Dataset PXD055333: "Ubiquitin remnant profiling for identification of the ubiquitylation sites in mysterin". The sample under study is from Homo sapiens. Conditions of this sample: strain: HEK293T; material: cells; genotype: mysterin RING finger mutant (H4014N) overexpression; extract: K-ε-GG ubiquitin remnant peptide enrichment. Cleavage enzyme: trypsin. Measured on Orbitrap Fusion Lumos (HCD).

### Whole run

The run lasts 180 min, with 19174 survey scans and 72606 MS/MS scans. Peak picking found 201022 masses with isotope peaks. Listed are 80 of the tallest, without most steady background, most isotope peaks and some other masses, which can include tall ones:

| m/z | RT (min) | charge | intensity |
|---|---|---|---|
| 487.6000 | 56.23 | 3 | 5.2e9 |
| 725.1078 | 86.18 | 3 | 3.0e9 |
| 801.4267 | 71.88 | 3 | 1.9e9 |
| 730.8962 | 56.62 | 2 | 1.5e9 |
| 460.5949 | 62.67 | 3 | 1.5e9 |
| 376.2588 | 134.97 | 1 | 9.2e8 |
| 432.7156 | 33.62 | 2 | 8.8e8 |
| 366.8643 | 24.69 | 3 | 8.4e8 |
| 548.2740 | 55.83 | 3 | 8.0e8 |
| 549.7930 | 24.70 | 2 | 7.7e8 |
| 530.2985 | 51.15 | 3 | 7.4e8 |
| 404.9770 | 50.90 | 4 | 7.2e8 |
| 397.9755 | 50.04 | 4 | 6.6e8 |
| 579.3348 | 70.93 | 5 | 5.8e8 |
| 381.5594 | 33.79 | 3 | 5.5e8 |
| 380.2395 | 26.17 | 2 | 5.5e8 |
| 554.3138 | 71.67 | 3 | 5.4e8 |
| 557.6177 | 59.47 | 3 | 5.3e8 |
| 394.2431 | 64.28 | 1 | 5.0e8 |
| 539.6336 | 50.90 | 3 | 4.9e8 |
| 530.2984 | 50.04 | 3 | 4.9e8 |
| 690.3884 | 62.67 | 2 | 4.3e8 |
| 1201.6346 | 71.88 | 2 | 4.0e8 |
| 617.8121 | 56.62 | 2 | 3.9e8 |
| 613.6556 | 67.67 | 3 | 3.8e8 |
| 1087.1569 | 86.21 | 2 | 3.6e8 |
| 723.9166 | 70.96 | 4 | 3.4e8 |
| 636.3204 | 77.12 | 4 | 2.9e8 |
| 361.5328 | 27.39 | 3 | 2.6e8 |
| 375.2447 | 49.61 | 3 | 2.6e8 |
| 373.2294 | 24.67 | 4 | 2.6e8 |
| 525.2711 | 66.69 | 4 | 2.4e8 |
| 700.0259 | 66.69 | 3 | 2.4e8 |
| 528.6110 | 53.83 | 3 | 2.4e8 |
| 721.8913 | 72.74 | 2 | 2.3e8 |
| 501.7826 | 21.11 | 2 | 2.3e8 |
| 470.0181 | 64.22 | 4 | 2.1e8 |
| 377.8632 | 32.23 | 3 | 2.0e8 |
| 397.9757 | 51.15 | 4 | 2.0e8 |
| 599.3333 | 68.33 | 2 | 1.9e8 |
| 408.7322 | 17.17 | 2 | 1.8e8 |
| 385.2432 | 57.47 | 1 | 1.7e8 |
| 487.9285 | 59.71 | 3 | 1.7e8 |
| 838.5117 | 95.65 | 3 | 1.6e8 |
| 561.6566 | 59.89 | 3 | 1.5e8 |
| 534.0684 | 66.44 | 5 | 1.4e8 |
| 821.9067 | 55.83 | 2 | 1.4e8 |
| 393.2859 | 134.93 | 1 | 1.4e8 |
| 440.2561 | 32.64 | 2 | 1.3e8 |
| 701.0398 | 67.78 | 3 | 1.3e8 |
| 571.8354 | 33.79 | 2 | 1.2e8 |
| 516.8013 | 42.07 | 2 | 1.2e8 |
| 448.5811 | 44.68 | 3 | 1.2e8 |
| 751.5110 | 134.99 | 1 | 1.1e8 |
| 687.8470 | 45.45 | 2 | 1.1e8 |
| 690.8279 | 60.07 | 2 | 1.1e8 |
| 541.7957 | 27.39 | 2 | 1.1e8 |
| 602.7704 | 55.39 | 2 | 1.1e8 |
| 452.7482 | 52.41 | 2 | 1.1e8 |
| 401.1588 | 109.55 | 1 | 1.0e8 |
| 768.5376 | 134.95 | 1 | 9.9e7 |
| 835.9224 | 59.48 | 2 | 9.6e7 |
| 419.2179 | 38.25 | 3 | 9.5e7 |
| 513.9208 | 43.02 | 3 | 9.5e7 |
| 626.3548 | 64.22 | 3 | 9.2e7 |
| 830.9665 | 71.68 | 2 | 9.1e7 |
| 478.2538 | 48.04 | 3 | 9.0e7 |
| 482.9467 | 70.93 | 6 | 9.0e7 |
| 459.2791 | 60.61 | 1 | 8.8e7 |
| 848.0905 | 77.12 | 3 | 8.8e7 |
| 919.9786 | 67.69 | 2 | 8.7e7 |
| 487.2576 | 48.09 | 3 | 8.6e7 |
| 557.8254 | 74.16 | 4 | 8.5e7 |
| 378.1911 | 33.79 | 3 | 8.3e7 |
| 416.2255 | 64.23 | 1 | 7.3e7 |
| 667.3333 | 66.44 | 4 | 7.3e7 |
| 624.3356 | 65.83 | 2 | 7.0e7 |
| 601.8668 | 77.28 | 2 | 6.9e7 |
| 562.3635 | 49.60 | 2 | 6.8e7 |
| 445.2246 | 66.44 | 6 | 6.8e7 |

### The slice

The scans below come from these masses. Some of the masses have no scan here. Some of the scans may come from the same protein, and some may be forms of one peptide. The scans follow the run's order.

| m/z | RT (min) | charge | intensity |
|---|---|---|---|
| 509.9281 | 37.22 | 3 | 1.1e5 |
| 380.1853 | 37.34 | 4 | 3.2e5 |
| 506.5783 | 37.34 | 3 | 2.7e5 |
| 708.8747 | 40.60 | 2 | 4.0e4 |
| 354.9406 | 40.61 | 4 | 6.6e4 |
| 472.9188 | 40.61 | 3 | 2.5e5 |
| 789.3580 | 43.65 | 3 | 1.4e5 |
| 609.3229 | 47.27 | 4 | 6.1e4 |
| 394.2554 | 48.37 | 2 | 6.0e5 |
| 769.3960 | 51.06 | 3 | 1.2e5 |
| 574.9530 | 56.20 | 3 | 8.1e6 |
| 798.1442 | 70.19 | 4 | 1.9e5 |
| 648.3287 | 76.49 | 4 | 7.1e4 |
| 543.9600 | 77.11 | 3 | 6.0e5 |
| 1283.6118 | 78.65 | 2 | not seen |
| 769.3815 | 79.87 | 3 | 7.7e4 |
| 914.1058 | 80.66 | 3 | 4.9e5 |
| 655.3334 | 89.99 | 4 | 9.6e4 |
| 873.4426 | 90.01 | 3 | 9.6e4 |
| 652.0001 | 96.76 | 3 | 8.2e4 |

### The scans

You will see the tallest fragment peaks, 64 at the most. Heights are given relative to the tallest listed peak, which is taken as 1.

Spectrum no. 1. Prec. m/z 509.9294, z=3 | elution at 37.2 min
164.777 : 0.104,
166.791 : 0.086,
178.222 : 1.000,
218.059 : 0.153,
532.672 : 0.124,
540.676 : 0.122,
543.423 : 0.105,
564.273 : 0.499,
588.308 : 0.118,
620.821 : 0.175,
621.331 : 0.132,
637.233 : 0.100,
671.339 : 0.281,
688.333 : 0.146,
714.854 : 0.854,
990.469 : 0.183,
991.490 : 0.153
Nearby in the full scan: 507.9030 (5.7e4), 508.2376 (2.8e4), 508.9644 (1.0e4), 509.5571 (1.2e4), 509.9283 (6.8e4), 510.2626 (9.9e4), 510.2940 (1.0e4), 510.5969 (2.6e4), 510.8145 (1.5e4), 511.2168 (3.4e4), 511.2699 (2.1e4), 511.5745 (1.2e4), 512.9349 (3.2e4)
Proposed peptide: VSTLHC[Carbamidomethyl]K[GG]ADNIR, very high
Labelled peaks:
y8(2+): 564.273
y5: 588.308
y9(2+): 620.821
y10(2+): 671.339
y11(2+): 714.854
y7: 990.469

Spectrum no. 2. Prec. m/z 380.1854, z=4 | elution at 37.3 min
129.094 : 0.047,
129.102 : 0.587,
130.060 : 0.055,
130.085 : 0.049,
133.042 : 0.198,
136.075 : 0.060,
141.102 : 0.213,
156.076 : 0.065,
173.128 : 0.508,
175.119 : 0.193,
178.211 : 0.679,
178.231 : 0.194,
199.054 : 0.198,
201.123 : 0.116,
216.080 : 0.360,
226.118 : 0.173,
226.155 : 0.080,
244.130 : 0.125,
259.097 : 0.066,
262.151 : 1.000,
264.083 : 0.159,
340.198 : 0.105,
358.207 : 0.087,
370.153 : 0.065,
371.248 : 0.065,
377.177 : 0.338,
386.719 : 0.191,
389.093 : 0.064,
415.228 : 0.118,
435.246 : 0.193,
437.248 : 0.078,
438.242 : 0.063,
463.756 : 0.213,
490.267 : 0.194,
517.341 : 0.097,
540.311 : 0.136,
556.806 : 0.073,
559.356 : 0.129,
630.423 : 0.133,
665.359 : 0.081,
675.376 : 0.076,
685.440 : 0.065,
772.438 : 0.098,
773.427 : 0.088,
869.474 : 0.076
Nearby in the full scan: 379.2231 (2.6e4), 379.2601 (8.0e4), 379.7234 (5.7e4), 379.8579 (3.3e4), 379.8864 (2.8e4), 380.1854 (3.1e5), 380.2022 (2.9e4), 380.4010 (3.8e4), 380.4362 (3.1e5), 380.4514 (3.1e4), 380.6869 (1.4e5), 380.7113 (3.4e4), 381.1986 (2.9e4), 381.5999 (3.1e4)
Proposed peptide: C[Carbamidomethyl]MDK[GG]PGPKLDSR, very high
Labelled peaks:
a1: 133.042
y1: 175.119
y2: 262.151
a2: 264.083
y6(2+): 358.207
y3: 377.177
y7(2+): 386.719
b3-H2O: 389.093
y8(2+): 435.246
y4: 490.267
y7: 772.438
y8: 869.474

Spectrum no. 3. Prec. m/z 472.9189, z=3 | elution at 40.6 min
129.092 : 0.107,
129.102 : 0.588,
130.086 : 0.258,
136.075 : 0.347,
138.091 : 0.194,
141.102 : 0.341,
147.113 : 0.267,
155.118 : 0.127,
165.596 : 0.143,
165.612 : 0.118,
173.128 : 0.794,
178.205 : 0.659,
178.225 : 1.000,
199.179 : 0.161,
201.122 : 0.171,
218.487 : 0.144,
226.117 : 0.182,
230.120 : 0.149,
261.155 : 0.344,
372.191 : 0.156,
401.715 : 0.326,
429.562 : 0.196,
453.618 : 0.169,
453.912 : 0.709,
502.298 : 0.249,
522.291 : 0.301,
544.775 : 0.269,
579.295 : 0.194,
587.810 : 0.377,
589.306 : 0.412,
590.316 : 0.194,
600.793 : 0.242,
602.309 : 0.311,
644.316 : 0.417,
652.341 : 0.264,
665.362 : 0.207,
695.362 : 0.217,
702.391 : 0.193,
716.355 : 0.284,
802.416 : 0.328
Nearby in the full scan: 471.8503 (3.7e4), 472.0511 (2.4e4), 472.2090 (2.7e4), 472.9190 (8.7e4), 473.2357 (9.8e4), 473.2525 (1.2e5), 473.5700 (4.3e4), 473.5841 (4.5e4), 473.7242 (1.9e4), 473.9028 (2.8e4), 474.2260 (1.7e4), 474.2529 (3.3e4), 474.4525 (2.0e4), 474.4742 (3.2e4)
Proposed peptide: K[GG]MLQHYLQNK, very high
Labelled peaks:
y1-H2O: 129.102
y1-NH3: 130.086
imm(Y): 136.075
y1: 147.113
y2: 261.155
y3-NH3: 372.191
y6(2+): 401.715
y4: 502.298
y8(2+): 522.291
y9-NH3(2+): 579.295
y9(2+): 587.810
y5: 665.362
y6: 802.416

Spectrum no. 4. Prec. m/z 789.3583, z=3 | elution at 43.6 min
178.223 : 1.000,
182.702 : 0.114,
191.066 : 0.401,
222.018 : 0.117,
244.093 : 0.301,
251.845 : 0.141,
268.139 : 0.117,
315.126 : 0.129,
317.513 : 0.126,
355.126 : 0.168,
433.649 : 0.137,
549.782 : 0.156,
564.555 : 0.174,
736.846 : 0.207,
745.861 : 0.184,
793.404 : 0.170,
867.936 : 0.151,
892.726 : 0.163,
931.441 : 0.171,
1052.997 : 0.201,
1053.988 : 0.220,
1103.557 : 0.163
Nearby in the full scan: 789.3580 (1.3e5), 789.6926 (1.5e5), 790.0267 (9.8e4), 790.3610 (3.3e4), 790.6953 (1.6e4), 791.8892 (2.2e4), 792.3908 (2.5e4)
Proposed peptide: KASK[GG]TAENATSGETLEENEAGD, very low; or K[GG]ASKTAENATSGETLEENEAGD, very low
The peaks do not settle the modification site.
Labelled peaks, assuming the first:
y2: 191.066
y3-H2O: 244.093
b10-H2O(2+): 549.782
b14-H2O(2+): 736.846
b14(2+): 745.861
b15-H2O(2+): 793.404
b17(2+): 931.441
b19(2+): 1052.997

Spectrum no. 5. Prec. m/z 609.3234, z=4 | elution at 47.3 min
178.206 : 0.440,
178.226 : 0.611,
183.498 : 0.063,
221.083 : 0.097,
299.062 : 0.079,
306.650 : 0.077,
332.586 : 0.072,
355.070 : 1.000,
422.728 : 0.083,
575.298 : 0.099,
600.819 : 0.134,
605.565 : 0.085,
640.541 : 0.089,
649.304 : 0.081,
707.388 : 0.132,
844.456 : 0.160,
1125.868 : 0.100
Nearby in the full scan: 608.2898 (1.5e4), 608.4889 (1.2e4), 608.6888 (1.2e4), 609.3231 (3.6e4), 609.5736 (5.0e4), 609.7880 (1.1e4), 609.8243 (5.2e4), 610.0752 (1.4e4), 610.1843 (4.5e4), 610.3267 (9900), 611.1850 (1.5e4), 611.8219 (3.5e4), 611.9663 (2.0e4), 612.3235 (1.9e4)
Proposed peptide: QHVIDGEK[GG]TIIQNPTDQQKK, low
Labelled peaks:
y7(2+): 422.728
b5-H2O: 575.298
y12(2+): 707.388
y7: 844.456

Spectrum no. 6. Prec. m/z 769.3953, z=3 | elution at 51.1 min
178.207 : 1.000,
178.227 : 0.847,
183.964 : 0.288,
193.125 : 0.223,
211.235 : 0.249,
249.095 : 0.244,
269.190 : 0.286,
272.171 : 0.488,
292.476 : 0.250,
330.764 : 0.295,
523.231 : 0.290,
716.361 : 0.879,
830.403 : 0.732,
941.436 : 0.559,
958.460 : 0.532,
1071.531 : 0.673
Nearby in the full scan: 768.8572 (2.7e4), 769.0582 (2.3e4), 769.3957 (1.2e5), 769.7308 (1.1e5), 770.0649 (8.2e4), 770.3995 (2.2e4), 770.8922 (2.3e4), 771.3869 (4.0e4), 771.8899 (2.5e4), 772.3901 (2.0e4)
Proposed peptide: QHVIDGEK[GG]TIIQNPTDQQK, low
Labelled peaks:
b2-NH3: 249.095
y6: 716.361
y7: 830.403
y8-NH3: 941.436
y8: 958.460
y9: 1071.531

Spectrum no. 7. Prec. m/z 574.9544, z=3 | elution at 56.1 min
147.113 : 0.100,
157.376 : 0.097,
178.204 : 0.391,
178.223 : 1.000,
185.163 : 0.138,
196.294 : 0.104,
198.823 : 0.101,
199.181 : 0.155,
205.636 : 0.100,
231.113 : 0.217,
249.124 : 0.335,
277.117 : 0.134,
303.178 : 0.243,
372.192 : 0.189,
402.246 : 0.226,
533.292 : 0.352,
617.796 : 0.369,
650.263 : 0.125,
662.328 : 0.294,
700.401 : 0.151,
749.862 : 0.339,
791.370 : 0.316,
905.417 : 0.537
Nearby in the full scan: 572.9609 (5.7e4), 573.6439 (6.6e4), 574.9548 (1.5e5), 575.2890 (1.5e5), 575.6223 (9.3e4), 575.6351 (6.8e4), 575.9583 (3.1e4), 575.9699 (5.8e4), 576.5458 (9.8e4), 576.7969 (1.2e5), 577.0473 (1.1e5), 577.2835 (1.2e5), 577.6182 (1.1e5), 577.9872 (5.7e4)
Proposed peptide: EFLVSK[GG]NEEMVQR, very high
Labelled peaks:
a2: 249.124
b2: 277.117
y2: 303.178
b3-H2O: 372.192
y3: 402.246
y4: 533.292
y9(2+): 617.796
y5: 662.328
y6: 791.370
y7: 905.417

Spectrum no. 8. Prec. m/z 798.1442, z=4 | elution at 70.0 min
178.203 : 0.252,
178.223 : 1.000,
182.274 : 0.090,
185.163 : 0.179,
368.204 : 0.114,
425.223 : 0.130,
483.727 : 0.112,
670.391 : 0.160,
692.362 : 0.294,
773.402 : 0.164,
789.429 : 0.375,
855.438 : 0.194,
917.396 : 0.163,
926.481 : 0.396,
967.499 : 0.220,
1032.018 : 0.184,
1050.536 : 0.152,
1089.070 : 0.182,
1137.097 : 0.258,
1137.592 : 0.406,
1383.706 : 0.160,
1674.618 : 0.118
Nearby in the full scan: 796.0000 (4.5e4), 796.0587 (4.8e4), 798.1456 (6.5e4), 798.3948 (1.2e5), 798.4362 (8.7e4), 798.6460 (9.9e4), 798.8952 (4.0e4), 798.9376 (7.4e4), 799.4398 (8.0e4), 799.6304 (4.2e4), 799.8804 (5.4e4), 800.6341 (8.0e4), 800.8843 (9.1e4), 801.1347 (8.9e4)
Proposed peptide: VAHSFNC[Carbamidomethyl]TPIEGMLSHQLK[GG]QHVIDGEK, low; or VAHSFNC[Carbamidomethyl]TPIEGMLSHQLKQHVIDGEK[GG], very low
The peaks do not settle the modification site.
Labelled peaks, assuming the first:
y12(2+): 773.402
b8: 917.396
y16(2+): 967.499
y17(2+): 1032.018
y19(2+): 1137.097
y19(2+) M+1: 1137.592

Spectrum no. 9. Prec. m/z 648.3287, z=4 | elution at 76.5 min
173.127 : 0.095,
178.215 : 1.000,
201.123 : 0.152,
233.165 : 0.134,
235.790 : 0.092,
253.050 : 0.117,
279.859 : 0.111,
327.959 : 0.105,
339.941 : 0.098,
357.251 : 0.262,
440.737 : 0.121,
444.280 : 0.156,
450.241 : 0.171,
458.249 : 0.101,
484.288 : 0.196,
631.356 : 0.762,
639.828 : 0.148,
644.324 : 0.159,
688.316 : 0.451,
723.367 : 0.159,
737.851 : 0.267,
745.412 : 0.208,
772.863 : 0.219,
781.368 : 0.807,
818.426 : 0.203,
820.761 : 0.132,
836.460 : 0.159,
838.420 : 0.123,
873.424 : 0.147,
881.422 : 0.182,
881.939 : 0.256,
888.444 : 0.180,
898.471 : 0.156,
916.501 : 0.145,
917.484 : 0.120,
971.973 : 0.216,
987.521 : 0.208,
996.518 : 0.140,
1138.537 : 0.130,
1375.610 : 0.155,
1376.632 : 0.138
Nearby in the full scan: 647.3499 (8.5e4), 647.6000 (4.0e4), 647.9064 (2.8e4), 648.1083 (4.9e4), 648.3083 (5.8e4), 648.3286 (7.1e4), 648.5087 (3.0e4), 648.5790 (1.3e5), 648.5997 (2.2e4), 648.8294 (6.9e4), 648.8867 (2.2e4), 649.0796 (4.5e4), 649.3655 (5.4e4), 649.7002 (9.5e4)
Proposed peptide: K[GG]GIAFPTSISVNNC[Carbamidomethyl]VC[Carbamidomethyl]HFSPLK, very high
Labelled peaks:
internal-SI-CO: 173.127
internal-SI: 201.123
y3: 357.251
y4: 444.280
b8-NH3(2+): 450.241
b4: 484.288
b5: 631.356
y11(2+): 688.316
y12(2+): 737.851
y13-NH3(2+): 772.863
y13(2+): 781.368
y15(2+): 881.422
y7: 888.444
b8-H2O: 898.471
b8: 916.501
y17-NH3(2+): 971.973
y8: 987.521
y11: 1375.610

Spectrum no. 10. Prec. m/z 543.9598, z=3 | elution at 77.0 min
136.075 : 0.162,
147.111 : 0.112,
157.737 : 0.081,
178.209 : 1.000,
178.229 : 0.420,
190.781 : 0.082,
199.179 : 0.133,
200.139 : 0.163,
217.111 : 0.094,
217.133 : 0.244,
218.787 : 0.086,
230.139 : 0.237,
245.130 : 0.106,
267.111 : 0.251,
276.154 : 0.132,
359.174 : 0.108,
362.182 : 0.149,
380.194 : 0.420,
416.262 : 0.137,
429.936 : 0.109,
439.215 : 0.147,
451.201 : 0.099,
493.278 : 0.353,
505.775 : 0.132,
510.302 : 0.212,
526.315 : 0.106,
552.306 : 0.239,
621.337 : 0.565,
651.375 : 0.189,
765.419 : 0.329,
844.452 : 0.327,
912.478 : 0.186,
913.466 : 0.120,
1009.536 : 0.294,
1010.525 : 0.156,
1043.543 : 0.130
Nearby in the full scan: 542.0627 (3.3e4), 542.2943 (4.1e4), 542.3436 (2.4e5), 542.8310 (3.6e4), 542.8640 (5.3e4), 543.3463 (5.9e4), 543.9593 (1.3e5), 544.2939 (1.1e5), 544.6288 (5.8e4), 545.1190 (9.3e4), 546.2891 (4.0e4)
Proposed peptide: HELLQPFNVLYEK, very high
Labelled peaks:
imm(Y): 136.075
y1: 147.111
internal-PF-CO: 217.133
internal-PF: 245.130
b2: 267.111
y2: 276.154
internal-PFN: 359.174
b3-H2O: 362.182
b3: 380.194
y3: 439.215
b4: 493.278
y4: 552.306
b5: 621.337
y5: 651.375
y6: 765.419
y7: 912.478
y8: 1009.536

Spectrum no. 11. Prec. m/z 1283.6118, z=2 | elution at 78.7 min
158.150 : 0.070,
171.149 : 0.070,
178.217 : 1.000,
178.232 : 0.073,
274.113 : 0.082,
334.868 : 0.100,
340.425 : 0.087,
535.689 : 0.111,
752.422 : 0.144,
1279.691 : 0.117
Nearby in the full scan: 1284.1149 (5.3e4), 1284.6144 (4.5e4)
Proposed peptide: [Acetyl]-SGEDEQQEQTIAEDLVVTK[GG]YK, low; or [Acetyl]-SGEDEQQEQTIAEDLVVTKYK[GG], very low
The peaks do not settle the modification site.
Labelled peaks, assuming the first:
y5: 752.422
y10: 1279.691

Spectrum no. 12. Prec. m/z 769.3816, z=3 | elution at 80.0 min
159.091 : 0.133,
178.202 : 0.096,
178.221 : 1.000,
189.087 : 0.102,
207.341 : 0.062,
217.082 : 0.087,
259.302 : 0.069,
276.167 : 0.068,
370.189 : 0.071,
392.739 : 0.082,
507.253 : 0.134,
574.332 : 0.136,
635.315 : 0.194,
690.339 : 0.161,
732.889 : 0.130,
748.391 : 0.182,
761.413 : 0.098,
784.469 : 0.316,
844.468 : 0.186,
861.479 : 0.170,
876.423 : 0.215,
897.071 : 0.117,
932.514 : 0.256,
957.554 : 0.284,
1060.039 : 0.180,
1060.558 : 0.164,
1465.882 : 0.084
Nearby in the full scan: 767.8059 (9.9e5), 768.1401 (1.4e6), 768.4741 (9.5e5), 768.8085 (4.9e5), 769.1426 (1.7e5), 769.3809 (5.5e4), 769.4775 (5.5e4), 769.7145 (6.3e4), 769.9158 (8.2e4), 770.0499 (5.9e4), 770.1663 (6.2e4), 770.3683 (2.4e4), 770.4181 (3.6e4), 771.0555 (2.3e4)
Proposed peptide: SEMEVQDAELK[GG]ALLQSSASR, high
Labelled peaks:
a2: 189.087
b2: 217.082
y5: 507.253
y6: 635.315
y7: 748.391
y8: 861.479
y9: 932.514

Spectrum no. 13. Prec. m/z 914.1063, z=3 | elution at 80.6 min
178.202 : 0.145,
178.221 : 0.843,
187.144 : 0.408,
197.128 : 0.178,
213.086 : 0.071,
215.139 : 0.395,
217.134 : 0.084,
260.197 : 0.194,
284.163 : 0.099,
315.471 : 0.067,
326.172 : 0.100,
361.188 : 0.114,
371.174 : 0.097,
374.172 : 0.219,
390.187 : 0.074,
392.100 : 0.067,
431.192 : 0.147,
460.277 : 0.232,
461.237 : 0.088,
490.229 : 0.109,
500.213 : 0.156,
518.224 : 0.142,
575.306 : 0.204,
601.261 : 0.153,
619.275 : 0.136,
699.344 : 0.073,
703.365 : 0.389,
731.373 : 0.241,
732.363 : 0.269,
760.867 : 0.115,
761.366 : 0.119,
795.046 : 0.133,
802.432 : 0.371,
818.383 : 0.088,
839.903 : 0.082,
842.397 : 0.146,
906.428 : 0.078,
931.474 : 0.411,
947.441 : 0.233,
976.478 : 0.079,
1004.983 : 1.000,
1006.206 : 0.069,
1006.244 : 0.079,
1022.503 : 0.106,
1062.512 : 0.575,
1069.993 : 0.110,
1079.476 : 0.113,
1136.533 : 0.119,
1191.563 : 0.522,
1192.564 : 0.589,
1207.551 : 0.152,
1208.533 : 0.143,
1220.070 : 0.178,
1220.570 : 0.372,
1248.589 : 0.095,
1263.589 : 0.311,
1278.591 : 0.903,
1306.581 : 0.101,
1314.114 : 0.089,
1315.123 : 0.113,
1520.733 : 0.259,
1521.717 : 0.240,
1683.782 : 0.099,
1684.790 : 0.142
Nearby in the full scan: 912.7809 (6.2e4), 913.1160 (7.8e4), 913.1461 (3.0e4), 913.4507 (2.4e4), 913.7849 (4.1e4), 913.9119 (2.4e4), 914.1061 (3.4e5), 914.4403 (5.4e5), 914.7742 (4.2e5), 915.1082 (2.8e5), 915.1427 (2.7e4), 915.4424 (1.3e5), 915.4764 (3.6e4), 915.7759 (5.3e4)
Proposed peptide: ITSGPFEPDLYK[GG]SEMEVQDAELK, very high
Labelled peaks:
a2: 187.144
b2-H2O: 197.128
internal-PD: 213.086
b2: 215.139
y2: 260.197
b3-H2O: 284.163
internal-PDL: 326.172
internal-PFE: 374.172
internal-GPFE: 431.192
y4: 460.277
y5: 575.306
y6: 703.365
internal-PDLYK[GG]: 731.373
b7: 732.363
y12(2+): 760.867
y12(2+) M+1: 761.366
y7: 802.432
b14(2+): 839.903
y13(2+): 842.397
y8: 931.474
y15-H2O(2+): 947.441
y16(2+): 1004.983
y9: 1062.512
y10: 1191.563
y10 M+1: 1192.564
y20(2+): 1220.070
y20(2+) M+1: 1220.570
y21(2+): 1263.589
y11: 1278.591
y22(2+): 1314.114
y12: 1520.733
y13: 1683.782
y13 M+1: 1684.790

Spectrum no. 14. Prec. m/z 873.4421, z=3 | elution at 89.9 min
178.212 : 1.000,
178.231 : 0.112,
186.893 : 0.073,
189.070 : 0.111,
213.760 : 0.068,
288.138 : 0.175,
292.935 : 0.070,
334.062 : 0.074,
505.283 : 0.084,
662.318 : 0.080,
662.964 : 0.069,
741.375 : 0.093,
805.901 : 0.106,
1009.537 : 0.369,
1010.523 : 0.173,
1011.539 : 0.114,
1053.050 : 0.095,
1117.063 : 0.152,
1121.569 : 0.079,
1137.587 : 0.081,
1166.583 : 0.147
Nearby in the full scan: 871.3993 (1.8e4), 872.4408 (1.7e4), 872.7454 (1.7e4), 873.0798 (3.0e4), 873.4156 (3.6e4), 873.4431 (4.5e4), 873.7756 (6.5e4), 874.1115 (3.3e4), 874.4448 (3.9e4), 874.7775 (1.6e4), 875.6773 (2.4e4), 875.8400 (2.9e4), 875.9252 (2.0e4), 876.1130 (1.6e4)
Proposed peptide: MGVVEC[Carbamidomethyl]AK[GG]HELLQPFNVLYEK, low
Labelled peaks:
b2: 189.070
b3: 288.138
b12(2+): 741.375
y8: 1009.537
y9: 1137.587

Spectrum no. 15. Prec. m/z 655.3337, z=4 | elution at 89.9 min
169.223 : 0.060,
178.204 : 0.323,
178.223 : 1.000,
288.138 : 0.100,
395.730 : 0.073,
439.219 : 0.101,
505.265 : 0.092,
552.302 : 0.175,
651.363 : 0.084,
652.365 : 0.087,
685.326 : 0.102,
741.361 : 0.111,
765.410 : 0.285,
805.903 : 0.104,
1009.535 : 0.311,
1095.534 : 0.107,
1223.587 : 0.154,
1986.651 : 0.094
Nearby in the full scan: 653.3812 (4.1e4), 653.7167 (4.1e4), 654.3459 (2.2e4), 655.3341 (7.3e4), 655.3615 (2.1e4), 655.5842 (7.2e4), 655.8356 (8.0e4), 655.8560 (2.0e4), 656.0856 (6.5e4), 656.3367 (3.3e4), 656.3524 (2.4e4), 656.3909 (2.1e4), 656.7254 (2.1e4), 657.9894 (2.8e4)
Against scan 10, this peptide measures about 988.45 Da heavier. Recurring here: that scan's y3, y4, y5, y6 and y8.
Proposed peptide: MGVVEC[Carbamidomethyl]AK[GG]HELLQPFNVLYEK, high
Labelled peaks:
b3: 288.138
y3: 439.219
y8(2+): 505.265
y4: 552.302
y5: 651.363
b12(2+): 741.361
y6: 765.410
y8: 1009.535

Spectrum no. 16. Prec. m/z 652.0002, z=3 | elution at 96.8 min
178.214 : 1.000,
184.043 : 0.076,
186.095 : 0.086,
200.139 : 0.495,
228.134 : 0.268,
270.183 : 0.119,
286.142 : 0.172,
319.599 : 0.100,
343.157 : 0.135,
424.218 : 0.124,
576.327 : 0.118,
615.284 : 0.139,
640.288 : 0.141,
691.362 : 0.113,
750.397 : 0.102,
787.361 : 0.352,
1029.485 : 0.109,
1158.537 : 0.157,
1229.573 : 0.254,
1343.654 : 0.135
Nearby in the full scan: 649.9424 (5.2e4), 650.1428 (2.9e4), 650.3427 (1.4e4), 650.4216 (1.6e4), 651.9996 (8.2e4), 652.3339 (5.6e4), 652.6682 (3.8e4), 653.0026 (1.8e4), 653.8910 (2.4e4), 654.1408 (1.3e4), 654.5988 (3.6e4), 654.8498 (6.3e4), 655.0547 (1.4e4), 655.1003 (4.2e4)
Proposed peptide: NLDIGVLAEK[GG]FSC[Carbamidomethyl]AFR, high
Labelled peaks:
a2: 200.139
b2: 228.134
internal-IGV: 270.183
internal-DIG: 286.142
b3: 343.157
y9(2+): 615.284
y5: 640.288
y6: 787.361
y7: 1029.485
y8: 1158.537
y9: 1229.573

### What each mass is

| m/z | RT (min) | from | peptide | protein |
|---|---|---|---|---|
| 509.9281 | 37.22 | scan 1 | VSTLHC[Carbamidomethyl]K[GG]ADNIR | MMS22L |
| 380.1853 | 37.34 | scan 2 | C[Carbamidomethyl]MDK[GG]PGPKLDSR | TIMM8A |
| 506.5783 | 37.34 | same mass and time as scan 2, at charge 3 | C[Carbamidomethyl]MDK[GG]PGPKLDSR | TIMM8A |
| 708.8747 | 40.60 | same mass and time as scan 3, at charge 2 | K[GG]MLQHYLQNK | NUP188 |
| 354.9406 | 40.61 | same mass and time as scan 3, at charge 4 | K[GG]MLQHYLQNK | NUP188 |
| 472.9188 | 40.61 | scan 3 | K[GG]MLQHYLQNK | NUP188 |
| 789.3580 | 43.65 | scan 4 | KASK[GG]TAENATSGETLEENEAGD (only a guess) | PA2G4, if the peptide is right |
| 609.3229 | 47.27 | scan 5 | QHVIDGEK[GG]TIIQNPTDQQKK (uncertain) | PA2G4, if the peptide is right |
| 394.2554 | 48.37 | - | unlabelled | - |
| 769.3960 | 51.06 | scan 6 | QHVIDGEK[GG]TIIQNPTDQQK (uncertain) | PA2G4, if the peptide is right |
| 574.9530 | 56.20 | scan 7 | EFLVSK[GG]NEEMVQR | MMS22L |
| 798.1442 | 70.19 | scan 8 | VAHSFNC[Carbamidomethyl]TPIEGMLSHQLK[GG]QHVIDGEK (only a guess) | PA2G4, if the peptide is right |
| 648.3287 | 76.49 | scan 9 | K[GG]GIAFPTSISVNNC[Carbamidomethyl]VC[Carbamidomethyl]HFSPLK | PA2G4 |
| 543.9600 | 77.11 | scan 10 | HELLQPFNVLYEK | PA2G4 |
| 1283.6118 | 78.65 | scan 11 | [Acetyl]-SGEDEQQEQTIAEDLVVTK[GG]YK (uncertain) | PA2G4, if the peptide is right |
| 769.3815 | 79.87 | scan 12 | SEMEVQDAELK[GG]ALLQSSASR | PA2G4 |
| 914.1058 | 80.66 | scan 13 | ITSGPFEPDLYK[GG]SEMEVQDAELK | PA2G4 |
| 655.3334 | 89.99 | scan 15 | MGVVEC[Carbamidomethyl]AK[GG]HELLQPFNVLYEK | PA2G4 |
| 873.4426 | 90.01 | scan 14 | MGVVEC[Carbamidomethyl]AK[GG]HELLQPFNVLYEK (uncertain) | PA2G4, if the peptide is right |
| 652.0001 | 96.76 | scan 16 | NLDIGVLAEK[GG]FSC[Carbamidomethyl]AFR | MMS22L |

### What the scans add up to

- Scans 1, 7 and 16: 3 peptides of Protein MMS22-like (MMS22L, Q6ZRQ5). These scans cover residues 116-127, 585-600 and 605-617 of its 1243 residues.
- Scans 9, 10, 12, 13 and 15: 5 peptides of Proliferation-associated protein 2G4 (PA2G4, Q9UQ80). These scans cover residues 72-93, 291-311 and 333-364 of its 394 residues. Scans 4, 5, 6, 8, 11 and 14 may belong here too.